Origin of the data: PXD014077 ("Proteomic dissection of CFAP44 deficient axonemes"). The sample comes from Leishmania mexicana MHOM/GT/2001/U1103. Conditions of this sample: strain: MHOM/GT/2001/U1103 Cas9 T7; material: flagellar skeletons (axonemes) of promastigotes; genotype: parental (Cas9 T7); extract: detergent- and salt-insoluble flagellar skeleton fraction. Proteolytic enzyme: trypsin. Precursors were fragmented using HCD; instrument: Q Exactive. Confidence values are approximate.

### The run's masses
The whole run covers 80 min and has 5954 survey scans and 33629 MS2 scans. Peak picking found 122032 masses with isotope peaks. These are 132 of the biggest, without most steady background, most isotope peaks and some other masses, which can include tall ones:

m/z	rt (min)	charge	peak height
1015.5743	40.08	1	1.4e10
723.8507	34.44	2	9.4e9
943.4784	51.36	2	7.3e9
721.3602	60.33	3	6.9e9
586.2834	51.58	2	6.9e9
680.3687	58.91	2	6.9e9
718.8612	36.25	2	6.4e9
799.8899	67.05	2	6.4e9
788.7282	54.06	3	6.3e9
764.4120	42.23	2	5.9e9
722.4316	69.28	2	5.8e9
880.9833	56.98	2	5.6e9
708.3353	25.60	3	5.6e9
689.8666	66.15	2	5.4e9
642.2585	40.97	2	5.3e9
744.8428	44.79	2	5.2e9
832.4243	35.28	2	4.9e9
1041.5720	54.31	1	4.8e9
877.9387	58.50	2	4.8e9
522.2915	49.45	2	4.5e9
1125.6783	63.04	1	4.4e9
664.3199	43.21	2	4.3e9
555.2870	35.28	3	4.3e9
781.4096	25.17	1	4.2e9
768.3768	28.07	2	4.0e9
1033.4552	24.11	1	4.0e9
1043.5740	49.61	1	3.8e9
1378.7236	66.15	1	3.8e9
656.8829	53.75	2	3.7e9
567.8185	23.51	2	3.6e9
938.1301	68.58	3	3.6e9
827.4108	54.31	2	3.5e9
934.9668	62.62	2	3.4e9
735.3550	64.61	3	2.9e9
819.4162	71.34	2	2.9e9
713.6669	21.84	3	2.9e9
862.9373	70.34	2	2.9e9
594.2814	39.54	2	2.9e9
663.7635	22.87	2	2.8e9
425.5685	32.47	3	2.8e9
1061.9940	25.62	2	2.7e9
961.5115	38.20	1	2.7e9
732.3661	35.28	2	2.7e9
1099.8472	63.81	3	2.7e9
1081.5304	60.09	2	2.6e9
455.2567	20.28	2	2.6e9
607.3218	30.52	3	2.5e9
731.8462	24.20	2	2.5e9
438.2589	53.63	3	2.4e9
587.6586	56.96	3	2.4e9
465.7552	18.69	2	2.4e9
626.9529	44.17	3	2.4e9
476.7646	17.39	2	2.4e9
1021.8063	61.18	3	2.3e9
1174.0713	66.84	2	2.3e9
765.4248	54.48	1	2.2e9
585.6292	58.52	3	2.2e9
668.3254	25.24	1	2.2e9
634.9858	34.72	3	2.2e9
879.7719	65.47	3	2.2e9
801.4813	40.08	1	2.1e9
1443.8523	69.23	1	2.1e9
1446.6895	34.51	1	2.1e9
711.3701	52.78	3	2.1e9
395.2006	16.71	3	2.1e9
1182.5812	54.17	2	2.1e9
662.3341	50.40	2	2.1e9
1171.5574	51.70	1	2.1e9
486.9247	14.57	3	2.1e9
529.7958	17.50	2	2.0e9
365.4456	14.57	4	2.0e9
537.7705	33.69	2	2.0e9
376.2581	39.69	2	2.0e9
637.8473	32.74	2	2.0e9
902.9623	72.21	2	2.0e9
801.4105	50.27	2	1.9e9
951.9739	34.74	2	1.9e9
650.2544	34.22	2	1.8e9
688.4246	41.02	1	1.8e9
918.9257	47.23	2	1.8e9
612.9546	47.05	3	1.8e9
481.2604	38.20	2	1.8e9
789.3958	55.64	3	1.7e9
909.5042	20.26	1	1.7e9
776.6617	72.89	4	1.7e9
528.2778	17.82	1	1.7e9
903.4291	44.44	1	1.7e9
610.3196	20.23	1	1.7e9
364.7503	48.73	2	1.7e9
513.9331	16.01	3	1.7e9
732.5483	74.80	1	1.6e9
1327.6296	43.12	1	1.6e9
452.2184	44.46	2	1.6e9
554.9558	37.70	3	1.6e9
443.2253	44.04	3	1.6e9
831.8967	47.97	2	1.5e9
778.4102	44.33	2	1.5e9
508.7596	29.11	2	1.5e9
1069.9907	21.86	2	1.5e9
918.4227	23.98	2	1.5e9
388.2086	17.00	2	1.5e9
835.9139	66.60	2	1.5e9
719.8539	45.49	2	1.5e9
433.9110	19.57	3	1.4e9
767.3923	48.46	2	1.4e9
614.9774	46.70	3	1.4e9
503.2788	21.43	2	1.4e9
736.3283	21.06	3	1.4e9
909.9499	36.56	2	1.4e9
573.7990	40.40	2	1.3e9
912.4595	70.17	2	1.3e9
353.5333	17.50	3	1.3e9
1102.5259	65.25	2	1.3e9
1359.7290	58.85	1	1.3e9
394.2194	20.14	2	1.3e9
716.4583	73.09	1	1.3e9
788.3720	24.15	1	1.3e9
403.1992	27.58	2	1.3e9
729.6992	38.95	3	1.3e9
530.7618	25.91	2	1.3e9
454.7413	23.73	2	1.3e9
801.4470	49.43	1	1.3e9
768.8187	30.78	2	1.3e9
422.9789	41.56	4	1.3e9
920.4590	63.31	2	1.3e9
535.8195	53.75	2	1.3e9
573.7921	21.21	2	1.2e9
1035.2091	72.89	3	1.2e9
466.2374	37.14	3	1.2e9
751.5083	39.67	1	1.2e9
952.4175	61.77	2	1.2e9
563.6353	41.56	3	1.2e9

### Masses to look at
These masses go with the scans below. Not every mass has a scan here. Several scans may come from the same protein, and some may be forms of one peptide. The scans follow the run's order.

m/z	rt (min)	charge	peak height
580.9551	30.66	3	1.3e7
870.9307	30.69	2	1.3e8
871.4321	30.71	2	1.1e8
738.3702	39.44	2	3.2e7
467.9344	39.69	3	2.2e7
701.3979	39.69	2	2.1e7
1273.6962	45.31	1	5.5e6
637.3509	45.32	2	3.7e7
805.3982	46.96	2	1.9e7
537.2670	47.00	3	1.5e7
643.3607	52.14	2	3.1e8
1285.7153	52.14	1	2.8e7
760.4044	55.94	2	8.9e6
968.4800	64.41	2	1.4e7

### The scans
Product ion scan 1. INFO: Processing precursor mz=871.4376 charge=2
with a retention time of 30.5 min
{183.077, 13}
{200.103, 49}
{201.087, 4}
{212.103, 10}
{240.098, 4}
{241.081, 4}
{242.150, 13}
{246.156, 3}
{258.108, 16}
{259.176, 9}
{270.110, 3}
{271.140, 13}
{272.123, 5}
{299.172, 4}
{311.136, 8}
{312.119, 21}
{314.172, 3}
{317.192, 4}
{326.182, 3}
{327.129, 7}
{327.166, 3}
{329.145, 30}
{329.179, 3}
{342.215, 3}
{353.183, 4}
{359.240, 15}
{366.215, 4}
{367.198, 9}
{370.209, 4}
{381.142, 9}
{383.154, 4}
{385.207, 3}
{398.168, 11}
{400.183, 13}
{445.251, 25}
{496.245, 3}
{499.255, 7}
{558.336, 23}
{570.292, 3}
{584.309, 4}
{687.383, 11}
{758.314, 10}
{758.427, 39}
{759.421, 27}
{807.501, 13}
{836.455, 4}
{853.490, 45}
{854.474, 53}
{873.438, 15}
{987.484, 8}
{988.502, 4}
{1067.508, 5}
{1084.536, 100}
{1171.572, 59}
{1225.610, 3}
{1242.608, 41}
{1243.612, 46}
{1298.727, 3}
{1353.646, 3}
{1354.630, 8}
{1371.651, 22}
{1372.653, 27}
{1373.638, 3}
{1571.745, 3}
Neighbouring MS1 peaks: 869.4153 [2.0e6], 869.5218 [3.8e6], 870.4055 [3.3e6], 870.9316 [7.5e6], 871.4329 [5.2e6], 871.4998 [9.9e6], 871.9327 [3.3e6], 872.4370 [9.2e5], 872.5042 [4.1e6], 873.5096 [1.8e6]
Potential peptides:
#1 AVAQEASPNDAELGAAAR as its M+1 isotope - firm
Marked peaks: [(183.077, "int(EA-H2O)"), (200.103, "int(AQ)"), (201.087, "int(EA)"), (212.103, "int(PN)"), (240.098, "int(QE-H2O)"), (242.150, "b3"), (246.156, "y2"), (258.108, "int(QE)"), (271.140, "int(GAAA)"), (299.172, "int(VAQ)"), (311.136, "int(AQE-H2O)"), (314.172, "int(AEL)"), (317.192, "y3"), (327.129, "int(PND)"), (329.145, "int(AQE)"), (342.215, "a4"), (353.183, "b4-NH3"), (370.209, "b4"), (398.168, "int(PNDA)"), (400.183, "int(AQEA)"), (445.251, "y5"), (499.255, "b5"), (558.336, "y6"), (570.292, "b6"), (687.383, "y7"), (758.427, "y8"), (873.438, "y9"), (987.484, "y10"), (1067.508, "y11-NH3"), (1084.536, "y11"), (1171.572, "y12"), (1242.608, "y13"), (1243.612, "y13 M+1"), (1353.646, "b14"), (1354.630, "y14-NH3"), (1371.651, "y14"), (1372.653, "y14 M+1")]

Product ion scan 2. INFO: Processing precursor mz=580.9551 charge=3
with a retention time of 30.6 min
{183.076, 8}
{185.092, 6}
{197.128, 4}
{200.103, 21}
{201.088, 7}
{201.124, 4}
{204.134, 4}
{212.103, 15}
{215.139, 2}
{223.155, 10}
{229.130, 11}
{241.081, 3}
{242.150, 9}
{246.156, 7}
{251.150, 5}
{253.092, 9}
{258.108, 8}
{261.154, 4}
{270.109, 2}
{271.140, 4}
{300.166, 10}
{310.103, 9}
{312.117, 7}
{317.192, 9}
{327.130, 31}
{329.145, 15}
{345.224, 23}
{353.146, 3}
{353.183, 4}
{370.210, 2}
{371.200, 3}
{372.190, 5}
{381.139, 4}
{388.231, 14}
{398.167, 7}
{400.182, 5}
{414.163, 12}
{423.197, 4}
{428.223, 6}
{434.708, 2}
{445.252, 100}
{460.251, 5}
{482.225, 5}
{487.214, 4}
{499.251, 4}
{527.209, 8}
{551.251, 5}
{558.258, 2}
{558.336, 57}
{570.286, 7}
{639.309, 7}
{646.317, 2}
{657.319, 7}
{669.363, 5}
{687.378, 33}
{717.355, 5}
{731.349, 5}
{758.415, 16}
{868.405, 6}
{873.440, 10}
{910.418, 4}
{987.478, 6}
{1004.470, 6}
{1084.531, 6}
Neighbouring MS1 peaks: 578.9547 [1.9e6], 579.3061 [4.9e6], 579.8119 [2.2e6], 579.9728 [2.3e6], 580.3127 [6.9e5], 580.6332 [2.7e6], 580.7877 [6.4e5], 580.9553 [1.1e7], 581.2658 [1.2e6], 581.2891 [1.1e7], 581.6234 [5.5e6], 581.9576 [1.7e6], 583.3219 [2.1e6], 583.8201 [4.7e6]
Potential peptides:
#1 AVAQEASPNDAELGAAAR - firm
Marked peaks: [(183.076, "int(EA-H2O)"), (185.092, "int(SP)"), (200.103, "int(AQ)"), (201.088, "int(EA)"), (212.103, "int(PN)"), (229.130, "y2-NH3"), (242.150, "b3"), (246.156, "y2"), (258.108, "int(QE)"), (271.140, "int(GAAA)"), (300.166, "y3-NH3"), (317.192, "y3"), (327.130, "int(PND)"), (329.145, "int(AQE)"), (353.183, "b4-NH3"), (370.210, "b4"), (371.200, "y4-NH3"), (388.231, "y4"), (398.167, "int(PNDA)"), (400.182, "int(AQEA)"), (414.163, "int(SPND)"), (428.223, "y5-NH3"), (445.252, "y5"), (482.225, "b5-NH3"), (499.251, "b5"), (527.209, "int(PNDAE)"), (558.336, "y6"), (570.286, "b6"), (639.309, "b7-H2O"), (657.319, "b7"), (669.363, "y7-H2O"), (687.378, "y7"), (758.415, "y8"), (868.405, "b9"), (873.440, "y9"), (987.478, "y10"), (1084.531, "y11")]

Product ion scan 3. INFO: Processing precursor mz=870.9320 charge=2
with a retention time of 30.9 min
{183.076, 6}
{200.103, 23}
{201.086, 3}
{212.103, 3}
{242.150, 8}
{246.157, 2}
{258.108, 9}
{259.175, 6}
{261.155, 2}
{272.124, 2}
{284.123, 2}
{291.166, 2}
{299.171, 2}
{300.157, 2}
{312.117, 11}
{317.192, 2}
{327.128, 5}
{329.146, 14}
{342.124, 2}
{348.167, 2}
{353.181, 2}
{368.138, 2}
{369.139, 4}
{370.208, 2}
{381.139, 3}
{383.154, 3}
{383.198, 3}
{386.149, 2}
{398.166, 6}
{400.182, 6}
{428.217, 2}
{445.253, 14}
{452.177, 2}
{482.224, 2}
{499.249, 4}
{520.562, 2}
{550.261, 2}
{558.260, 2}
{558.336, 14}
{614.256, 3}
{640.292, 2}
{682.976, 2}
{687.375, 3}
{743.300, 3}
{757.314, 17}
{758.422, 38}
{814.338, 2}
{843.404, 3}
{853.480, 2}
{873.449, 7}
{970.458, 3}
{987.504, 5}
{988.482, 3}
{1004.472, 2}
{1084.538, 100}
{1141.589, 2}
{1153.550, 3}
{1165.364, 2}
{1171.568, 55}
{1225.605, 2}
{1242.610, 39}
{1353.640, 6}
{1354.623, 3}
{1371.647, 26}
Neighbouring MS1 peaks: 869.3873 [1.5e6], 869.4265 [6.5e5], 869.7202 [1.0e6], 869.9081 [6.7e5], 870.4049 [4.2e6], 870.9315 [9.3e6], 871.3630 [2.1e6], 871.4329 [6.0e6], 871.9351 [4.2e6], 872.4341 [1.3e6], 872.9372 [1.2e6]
Same neutral mass as scan 2, at another charge and at about the same time. The peaks in common include that scan's y2, y3, y5, y6, y7, y8, y9 and y11.
Potential peptides:
#1 AVAQEASPNDAELGAAAR - firm
Marked peaks: [(183.076, "int(EA-H2O)"), (200.103, "int(AQ)"), (201.086, "int(EA)"), (212.103, "int(PN)"), (242.150, "b3"), (246.157, "y2"), (258.108, "int(QE)"), (299.171, "int(VAQ)"), (300.157, "int(ELG)"), (317.192, "y3"), (327.128, "int(PND)"), (329.146, "int(AQE)"), (353.181, "b4-NH3"), (370.208, "b4"), (398.166, "int(PNDA)"), (400.182, "int(AQEA)"), (428.217, "y5-NH3"), (445.253, "y5"), (482.224, "b5-NH3"), (499.249, "b5"), (558.336, "y6"), (640.292, "b7-NH3"), (687.375, "y7"), (758.422, "y8"), (873.449, "y9"), (970.458, "y10-NH3"), (987.504, "y10"), (1084.538, "y11"), (1153.550, "y12-H2O"), (1171.568, "y12"), (1225.605, "y13-NH3"), (1242.610, "y13"), (1353.640, "b14"), (1354.623, "y14-NH3"), (1371.647, "y14")]

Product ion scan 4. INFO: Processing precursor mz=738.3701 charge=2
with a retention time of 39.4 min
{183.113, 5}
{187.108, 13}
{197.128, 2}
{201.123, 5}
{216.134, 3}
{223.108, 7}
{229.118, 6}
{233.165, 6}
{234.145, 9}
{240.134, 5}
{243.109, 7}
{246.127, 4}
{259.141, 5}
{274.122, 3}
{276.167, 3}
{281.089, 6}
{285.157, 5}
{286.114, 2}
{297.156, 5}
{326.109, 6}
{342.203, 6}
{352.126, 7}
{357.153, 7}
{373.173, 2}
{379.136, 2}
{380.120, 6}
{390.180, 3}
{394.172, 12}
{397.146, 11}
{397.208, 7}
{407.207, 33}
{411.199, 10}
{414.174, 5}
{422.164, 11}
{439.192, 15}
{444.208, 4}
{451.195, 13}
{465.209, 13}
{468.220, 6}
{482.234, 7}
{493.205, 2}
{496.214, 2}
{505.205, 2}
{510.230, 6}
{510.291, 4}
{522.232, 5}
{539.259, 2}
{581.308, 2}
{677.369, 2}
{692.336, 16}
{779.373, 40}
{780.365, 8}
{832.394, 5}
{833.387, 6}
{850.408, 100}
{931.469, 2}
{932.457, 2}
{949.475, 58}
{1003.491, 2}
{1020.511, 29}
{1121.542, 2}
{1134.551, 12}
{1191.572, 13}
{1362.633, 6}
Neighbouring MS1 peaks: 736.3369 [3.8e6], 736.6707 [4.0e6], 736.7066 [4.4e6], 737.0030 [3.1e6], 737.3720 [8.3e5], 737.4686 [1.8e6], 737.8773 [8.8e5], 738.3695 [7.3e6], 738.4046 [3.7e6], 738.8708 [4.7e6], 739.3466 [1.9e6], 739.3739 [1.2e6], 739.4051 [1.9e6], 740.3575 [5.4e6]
Potential peptides:
#1 IGNGNAVASGLDMTR - firm
Marked peaks: [(201.123, "int(LD-CO)"), (229.118, "int(LD)"), (243.109, "int(GNA)"), (259.141, "y2-NH3"), (276.167, "y2"), (285.157, "b3"), (286.114, "int(NGN)"), (357.153, "int(NGNA)"), (373.173, "int(SGLD)"), (390.180, "y3-NH3"), (407.207, "y3"), (439.192, "b5-NH3"), (505.205, "y4-NH3"), (510.230, "b6-NH3"), (522.232, "y4"), (692.336, "y6"), (779.373, "y7"), (832.394, "y8-H2O"), (833.387, "y8-NH3"), (850.408, "y8"), (931.469, "y9-H2O"), (932.457, "y9-NH3"), (949.475, "y9"), (1003.491, "y10-NH3"), (1020.511, "y10"), (1134.551, "y11"), (1191.572, "y12"), (1362.633, "y14")]

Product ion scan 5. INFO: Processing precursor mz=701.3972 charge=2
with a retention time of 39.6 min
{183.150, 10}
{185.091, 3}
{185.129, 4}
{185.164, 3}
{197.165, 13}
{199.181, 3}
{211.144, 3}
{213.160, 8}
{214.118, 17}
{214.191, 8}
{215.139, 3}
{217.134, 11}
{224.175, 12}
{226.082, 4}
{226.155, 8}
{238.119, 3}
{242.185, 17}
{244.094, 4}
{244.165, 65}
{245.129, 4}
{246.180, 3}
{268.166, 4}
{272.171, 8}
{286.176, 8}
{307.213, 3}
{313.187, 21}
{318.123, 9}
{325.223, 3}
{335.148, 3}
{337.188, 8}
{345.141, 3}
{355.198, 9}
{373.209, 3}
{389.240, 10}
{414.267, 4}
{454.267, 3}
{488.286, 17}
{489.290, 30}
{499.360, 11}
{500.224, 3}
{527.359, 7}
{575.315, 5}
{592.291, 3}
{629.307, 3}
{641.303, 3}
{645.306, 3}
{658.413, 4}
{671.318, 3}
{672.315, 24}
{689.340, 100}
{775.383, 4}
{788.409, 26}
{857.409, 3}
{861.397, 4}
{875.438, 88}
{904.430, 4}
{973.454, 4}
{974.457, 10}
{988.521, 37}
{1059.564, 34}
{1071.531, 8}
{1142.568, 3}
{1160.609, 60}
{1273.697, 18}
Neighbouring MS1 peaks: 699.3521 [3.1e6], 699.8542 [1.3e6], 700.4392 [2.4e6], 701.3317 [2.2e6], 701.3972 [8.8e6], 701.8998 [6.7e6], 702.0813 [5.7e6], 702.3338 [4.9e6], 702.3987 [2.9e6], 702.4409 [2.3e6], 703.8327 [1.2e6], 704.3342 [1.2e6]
Potential peptides:
#1 KLTALSVPASVC[Carbamidomethyl]R - firm
Marked peaks: [(185.129, "int(AL)"), (214.191, "a2"), (215.139, "int(LT)"), (224.175, "b2-H2O"), (242.185, "b2"), (268.166, "int(VPA)"), (286.176, "int(LTA)"), (318.123, "y2-NH3"), (325.223, "b3-H2O"), (335.148, "y2"), (355.198, "int(SVPA)"), (373.209, "int(TALS)"), (414.267, "b4"), (499.360, "a5"), (527.359, "b5"), (592.291, "y5"), (671.318, "y6-H2O"), (672.315, "y6-NH3"), (689.340, "y6"), (788.409, "y7"), (875.438, "y8"), (988.521, "y9"), (1059.564, "y10"), (1160.609, "y11"), (1273.697, "y12")]

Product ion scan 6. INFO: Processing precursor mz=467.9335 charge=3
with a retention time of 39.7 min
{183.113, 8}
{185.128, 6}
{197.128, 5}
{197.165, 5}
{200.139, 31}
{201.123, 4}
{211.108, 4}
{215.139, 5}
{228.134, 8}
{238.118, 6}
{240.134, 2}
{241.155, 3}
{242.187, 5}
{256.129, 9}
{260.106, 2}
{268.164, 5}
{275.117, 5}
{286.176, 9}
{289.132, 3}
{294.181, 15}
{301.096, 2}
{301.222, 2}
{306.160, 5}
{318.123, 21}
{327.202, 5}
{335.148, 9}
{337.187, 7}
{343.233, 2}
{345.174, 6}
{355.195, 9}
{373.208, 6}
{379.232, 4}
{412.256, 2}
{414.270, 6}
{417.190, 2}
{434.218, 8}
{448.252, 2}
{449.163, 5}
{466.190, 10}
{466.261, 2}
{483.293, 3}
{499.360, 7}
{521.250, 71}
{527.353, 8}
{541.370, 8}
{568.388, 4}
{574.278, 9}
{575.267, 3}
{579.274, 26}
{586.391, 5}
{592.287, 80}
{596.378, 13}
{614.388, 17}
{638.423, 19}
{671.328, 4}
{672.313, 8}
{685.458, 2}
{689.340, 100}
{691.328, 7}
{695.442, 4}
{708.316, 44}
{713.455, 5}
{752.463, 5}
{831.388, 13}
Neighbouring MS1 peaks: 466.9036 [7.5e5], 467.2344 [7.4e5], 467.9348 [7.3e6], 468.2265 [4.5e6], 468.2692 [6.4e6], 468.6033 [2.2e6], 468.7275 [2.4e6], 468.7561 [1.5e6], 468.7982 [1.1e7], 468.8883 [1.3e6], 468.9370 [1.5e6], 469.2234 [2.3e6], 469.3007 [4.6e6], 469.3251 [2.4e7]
Same neutral mass as scan 5, at another charge and at about the same time. The peaks in common include scan 5's b2, b4, b5, y2, y5 and y6.
Potential peptides:
#1 KLTALSVPASVC[Carbamidomethyl]R - firm
Marked peaks: [(183.113, "int(LS-H2O)"), (185.128, "int(AL)"), (197.128, "int(VP)"), (201.123, "int(LS)"), (215.139, "int(LT)"), (238.118, "int(PAS-H2O)"), (242.187, "b2"), (256.129, "int(PAS)"), (260.106, "int(VC[Carbamidomethyl])"), (268.164, "int(VPA)"), (286.176, "int(LTA)"), (318.123, "y2-NH3"), (335.148, "y2"), (343.233, "b3"), (345.174, "y6^2"), (355.195, "int(SVPA)"), (373.208, "int(TALS)"), (414.270, "b4"), (417.190, "y3-NH3"), (434.218, "y3"), (499.360, "a5"), (521.250, "y4"), (527.353, "b5"), (574.278, "y5-H2O"), (586.391, "a6"), (592.287, "y5"), (596.378, "b6-H2O"), (614.388, "b6"), (671.328, "y6-H2O"), (672.313, "y6-NH3"), (685.458, "a7"), (689.340, "y6"), (695.442, "b7-H2O"), (713.455, "b7")]

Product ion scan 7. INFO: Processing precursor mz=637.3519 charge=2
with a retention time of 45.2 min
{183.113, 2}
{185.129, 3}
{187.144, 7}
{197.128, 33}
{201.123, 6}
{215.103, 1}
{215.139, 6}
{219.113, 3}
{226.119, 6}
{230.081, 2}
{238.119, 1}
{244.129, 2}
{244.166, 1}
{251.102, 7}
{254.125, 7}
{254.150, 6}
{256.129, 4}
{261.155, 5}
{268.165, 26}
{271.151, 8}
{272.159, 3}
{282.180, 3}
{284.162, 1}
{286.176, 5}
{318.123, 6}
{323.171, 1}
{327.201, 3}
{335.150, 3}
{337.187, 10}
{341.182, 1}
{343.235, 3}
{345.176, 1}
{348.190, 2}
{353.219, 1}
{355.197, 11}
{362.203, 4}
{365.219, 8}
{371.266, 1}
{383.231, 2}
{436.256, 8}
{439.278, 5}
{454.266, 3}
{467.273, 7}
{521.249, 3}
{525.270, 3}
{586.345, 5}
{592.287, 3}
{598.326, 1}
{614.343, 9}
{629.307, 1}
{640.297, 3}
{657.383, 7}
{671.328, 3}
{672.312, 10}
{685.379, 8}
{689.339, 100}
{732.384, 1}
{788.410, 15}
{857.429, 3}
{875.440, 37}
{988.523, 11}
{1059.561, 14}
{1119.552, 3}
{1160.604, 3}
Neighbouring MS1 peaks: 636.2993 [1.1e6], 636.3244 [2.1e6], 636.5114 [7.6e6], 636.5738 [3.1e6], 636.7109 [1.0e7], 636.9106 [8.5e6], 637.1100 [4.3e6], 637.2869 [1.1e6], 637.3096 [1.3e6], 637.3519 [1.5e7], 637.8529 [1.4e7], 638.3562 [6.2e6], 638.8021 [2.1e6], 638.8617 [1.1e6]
Relative to scan 6, the neutral mass is about 128.09 Da lighter. Shared peaks include that scan's y2, y4, y5, y6 and y6^2. Shifted by that mass: scan 6's b3 to 215.139 (b2 here), b4 to 286.176 (b3 here).
Potential peptides:
#1 LTALSVPASVC[Carbamidomethyl]R - firm
Marked peaks: [(183.113, "int(LS-H2O)"), (185.129, "int(AL)"), (187.144, "a2"), (197.128, "b2-H2O"), (201.123, "int(LS)"), (215.139, "b2"), (238.119, "int(PAS-H2O)"), (254.150, "int(ALS-H2O)"), (256.129, "int(PAS)"), (268.165, "b3-H2O"), (272.159, "int(ALS)"), (284.162, "int(SVP)"), (286.176, "b3"), (318.123, "y2-NH3"), (335.150, "y2"), (345.176, "y6^2"), (355.197, "int(SVPA)"), (521.249, "y4"), (592.287, "y5"), (671.328, "y6-H2O"), (672.312, "y6-NH3"), (689.339, "y6"), (788.410, "y7"), (857.429, "y8-H2O"), (875.440, "y8"), (988.523, "y9"), (1059.561, "y10"), (1160.604, "y11")]

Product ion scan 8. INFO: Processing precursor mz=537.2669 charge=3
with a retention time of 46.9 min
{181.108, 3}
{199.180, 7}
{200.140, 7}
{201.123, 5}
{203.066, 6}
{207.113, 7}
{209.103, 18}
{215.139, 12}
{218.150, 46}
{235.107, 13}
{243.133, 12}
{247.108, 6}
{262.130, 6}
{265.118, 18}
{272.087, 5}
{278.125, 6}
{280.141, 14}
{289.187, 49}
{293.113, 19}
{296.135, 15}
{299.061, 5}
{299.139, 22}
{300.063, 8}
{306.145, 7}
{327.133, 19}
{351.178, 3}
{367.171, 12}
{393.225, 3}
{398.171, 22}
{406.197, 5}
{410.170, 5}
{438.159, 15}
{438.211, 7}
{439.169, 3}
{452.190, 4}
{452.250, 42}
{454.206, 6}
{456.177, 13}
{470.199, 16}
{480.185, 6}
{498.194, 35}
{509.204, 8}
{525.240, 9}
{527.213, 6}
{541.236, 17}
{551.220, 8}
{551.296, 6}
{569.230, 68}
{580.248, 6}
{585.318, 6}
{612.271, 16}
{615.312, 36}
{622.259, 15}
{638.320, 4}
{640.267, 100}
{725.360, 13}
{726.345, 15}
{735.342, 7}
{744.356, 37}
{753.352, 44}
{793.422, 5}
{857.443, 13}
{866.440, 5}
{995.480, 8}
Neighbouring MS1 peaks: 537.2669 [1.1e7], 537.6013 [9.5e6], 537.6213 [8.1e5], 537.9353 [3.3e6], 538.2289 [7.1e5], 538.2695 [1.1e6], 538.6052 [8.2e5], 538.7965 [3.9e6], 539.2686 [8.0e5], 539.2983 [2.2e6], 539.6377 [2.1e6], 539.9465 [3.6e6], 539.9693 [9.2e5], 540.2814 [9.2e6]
Potential peptides:
#1 DSSAHAALLEYYAAK - firm
Marked peaks: [(181.108, "int(AH-CO)"), (200.140, "y2-H2O"), (201.123, "y2-NH3"), (203.066, "b2"), (207.113, "int(YA-CO)"), (209.103, "int(AH)"), (215.139, "int(LE-CO)"), (218.150, "y2"), (235.107, "int(YA)"), (243.133, "int(LE)"), (265.118, "int(EY-CO)"), (272.087, "b3-H2O"), (278.125, "int(SAH-H2O)"), (280.141, "int(AHA)"), (289.187, "y3"), (293.113, "int(EY)"), (296.135, "int(SAH)"), (299.139, "int(YY-CO)"), (306.145, "int(YAA)"), (327.133, "int(YY)"), (351.178, "int(AHAA)"), (367.171, "int(SAHA)"), (393.225, "int(HAAL)"), (398.171, "int(YYA)"), (406.197, "int(LEY)"), (452.250, "y4"), (456.177, "int(EYY)"), (470.199, "a5"), (480.185, "b5-H2O"), (498.194, "b5"), (527.213, "int(EYYA)"), (541.236, "a6"), (551.220, "b6-H2O"), (569.230, "b6"), (612.271, "a7"), (615.312, "y5"), (622.259, "b7-H2O"), (640.267, "b7"), (725.360, "a8"), (726.345, "y6-H2O"), (735.342, "b8-H2O"), (744.356, "y6"), (753.352, "b8"), (857.443, "y7"), (866.440, "b9"), (995.480, "b10")]

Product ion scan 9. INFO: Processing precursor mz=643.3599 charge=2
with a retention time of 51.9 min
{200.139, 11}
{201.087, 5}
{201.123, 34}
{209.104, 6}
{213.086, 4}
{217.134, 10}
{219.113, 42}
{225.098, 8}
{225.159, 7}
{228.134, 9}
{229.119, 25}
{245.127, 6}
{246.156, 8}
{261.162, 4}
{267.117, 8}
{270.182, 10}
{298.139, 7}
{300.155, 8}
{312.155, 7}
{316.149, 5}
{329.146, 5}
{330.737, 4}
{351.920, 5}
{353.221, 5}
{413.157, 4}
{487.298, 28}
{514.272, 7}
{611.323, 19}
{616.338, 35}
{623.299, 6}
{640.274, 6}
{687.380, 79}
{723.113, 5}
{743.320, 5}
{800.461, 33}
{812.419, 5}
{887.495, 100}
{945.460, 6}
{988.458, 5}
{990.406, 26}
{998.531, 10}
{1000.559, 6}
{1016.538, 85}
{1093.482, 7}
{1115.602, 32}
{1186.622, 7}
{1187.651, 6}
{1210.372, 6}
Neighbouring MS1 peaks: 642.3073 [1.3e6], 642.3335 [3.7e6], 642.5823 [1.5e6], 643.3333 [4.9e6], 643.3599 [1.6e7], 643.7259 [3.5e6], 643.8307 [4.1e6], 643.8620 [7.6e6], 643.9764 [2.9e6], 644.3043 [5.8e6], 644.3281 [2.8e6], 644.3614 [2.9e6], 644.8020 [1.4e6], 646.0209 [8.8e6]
Potential peptides:
#1 VAVESLAEQIAR - firm
Marked peaks: [(201.087, "int(AE)"), (201.123, "int(SL)"), (229.119, "int(VE)"), (246.156, "y2"), (270.182, "b3"), (298.139, "int(VES-H2O)"), (300.155, "int(AVE)"), (316.149, "int(VES)"), (329.146, "int(AEQ)"), (487.298, "y4"), (616.338, "y5"), (687.380, "y6"), (800.461, "y7"), (887.495, "y8"), (998.531, "y9-H2O"), (1016.538, "y9"), (1115.602, "y10")]

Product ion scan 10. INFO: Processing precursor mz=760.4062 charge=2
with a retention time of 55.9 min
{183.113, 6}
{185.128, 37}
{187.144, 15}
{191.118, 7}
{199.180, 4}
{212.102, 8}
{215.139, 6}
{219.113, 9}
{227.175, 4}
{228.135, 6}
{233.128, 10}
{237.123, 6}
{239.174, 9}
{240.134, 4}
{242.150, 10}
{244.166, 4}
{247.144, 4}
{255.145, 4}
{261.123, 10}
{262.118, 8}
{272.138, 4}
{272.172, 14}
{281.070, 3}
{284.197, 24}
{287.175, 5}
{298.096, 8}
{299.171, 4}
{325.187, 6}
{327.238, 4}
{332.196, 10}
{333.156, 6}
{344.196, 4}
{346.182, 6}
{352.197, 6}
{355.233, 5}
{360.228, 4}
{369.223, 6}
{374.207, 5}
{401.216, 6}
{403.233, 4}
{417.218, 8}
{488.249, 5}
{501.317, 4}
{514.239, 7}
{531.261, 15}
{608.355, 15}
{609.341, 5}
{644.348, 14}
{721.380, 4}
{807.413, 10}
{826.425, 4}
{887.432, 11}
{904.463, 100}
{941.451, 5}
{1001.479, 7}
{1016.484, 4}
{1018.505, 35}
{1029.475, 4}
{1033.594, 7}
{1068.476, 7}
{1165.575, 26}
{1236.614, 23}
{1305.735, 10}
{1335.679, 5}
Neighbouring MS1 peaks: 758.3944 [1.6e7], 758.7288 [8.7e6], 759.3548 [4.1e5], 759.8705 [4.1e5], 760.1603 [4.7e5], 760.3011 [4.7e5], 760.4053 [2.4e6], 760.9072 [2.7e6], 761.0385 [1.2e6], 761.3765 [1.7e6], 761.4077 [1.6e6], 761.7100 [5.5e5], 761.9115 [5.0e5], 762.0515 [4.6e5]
Potential peptides:
#1 LAVAFNPYLNAGNR - firm
Marked peaks: [(185.128, "b2"), (191.118, "int(AF-CO)"), (212.102, "int(NP)"), (219.113, "int(AF)"), (228.135, "int(LN)"), (233.128, "int(PY-CO)"), (242.150, "int(AVA)"), (261.123, "int(PY)"), (262.118, "int(FN)"), (272.138, "y2-NH3"), (284.197, "b3"), (299.171, "int(LNA)"), (327.238, "a4"), (333.156, "int(AFN)"), (346.182, "y3"), (355.233, "b4"), (374.207, "int(PYL)"), (417.218, "y4"), (488.249, "int(NPYL)"), (514.239, "y5-NH3"), (531.261, "y5"), (644.348, "y6"), (807.413, "y7"), (887.432, "y8-NH3"), (904.463, "y8"), (1001.479, "y9-NH3"), (1018.505, "y9"), (1165.575, "y10"), (1236.614, "y11"), (1335.679, "y12")]

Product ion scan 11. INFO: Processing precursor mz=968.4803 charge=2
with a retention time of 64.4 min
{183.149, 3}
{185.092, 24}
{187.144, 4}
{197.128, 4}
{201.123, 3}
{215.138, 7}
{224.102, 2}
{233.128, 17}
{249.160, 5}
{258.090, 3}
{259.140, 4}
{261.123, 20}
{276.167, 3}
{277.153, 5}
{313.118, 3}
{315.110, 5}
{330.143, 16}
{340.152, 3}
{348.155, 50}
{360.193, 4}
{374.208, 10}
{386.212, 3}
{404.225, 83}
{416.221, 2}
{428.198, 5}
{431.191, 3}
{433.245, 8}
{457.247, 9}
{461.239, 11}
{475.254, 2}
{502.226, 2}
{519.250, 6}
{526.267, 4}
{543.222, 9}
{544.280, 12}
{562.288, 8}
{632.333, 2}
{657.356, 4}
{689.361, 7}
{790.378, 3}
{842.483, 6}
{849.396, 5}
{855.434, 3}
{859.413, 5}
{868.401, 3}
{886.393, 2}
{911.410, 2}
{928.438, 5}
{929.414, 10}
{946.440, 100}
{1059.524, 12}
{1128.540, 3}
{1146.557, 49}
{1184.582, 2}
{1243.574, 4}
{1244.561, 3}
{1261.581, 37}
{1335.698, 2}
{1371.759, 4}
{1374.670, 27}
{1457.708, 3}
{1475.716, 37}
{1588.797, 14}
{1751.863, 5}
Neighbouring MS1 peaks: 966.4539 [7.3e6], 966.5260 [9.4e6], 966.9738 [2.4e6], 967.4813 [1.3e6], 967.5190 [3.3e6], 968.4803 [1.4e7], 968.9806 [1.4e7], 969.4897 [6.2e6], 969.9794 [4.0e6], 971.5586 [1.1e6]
Potential peptides:
#1 SPYLTLDSLPC[Carbamidomethyl]GLDGATR - firm
Marked peaks: [(185.092, "b2"), (187.144, "int(LT-CO)"), (197.128, "int(LT-H2O)"), (201.123, "int(SL)"), (215.138, "int(LT)"), (233.128, "int(PY-CO)"), (249.160, "int(YL-CO)"), (258.090, "int(PC[Carbamidomethyl])"), (259.140, "y2-NH3"), (261.123, "int(PY)"), (276.167, "y2"), (277.153, "int(YL)"), (315.110, "int(PC[Carbamidomethyl]G)"), (330.143, "b3-H2O"), (348.155, "b3"), (374.208, "int(PYL)"), (386.212, "y4-H2O"), (404.225, "y4"), (428.198, "int(LPC[Carbamidomethyl]G)"), (433.245, "a4"), (461.239, "b4"), (475.254, "int(PYLT)"), (502.226, "y5-NH3"), (519.250, "y5"), (543.222, "int(PC[Carbamidomethyl]GLD)"), (544.280, "b5-H2O"), (562.288, "b5"), (632.333, "y6"), (657.356, "b6-H2O"), (689.361, "y7"), (859.413, "b8-H2O"), (928.438, "y9-H2O"), (929.414, "y9-NH3"), (946.440, "y9"), (1059.524, "y10"), (1128.540, "y11-H2O"), (1146.557, "y11"), (1243.574, "y12-H2O"), (1244.561, "y12-NH3"), (1261.581, "y12"), (1374.670, "y13"), (1457.708, "y14-H2O"), (1475.716, "y14"), (1588.797, "y15"), (1751.863, "y16")]

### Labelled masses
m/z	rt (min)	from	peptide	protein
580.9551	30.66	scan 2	AVAQEASPNDAELGAAAR	Uncharacterized protein (E9AVW0)
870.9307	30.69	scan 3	AVAQEASPNDAELGAAAR	Uncharacterized protein (E9AVW0)
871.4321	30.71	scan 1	AVAQEASPNDAELGAAAR as its M+1 isotope	Uncharacterized protein (E9AVW0)
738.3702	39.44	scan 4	IGNGNAVASGLDMTR	Trichohyalin-plectin-homology domain-containing protein (E9APD5)
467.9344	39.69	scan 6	KLTALSVPASVC[Carbamidomethyl]R	Uncharacterized protein (E9AVW0)
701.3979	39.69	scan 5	KLTALSVPASVC[Carbamidomethyl]R	Uncharacterized protein (E9AVW0)
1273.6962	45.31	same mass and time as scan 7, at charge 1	LTALSVPASVC[Carbamidomethyl]R	Uncharacterized protein (E9AVW0)
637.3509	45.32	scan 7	LTALSVPASVC[Carbamidomethyl]R	Uncharacterized protein (E9AVW0)
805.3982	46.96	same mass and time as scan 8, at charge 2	DSSAHAALLEYYAAK	Uncharacterized protein (E9AVW0)
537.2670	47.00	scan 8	DSSAHAALLEYYAAK	Uncharacterized protein (E9AVW0)
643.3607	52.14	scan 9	VAVESLAEQIAR	Uncharacterized protein (E9AVW0)
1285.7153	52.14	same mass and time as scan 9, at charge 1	VAVESLAEQIAR	Uncharacterized protein (E9AVW0)
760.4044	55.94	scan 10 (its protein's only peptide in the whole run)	LAVAFNPYLNAGNR	Uncharacterized protein (E9B710) (rests on one peptide)
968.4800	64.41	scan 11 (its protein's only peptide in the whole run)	SPYLTLDSLPC[Carbamidomethyl]GLDGATR	Uncharacterized protein (E9AWV4) (rests on one peptide)

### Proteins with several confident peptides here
- Scans 1, 2, 3, 5, 6, 7, 8 and 9: 5 peptides of Uncharacterized protein (LMXM_22_1280, E9AVW0). These scans cover residues 328-342 and 344-386 of its 389 residues.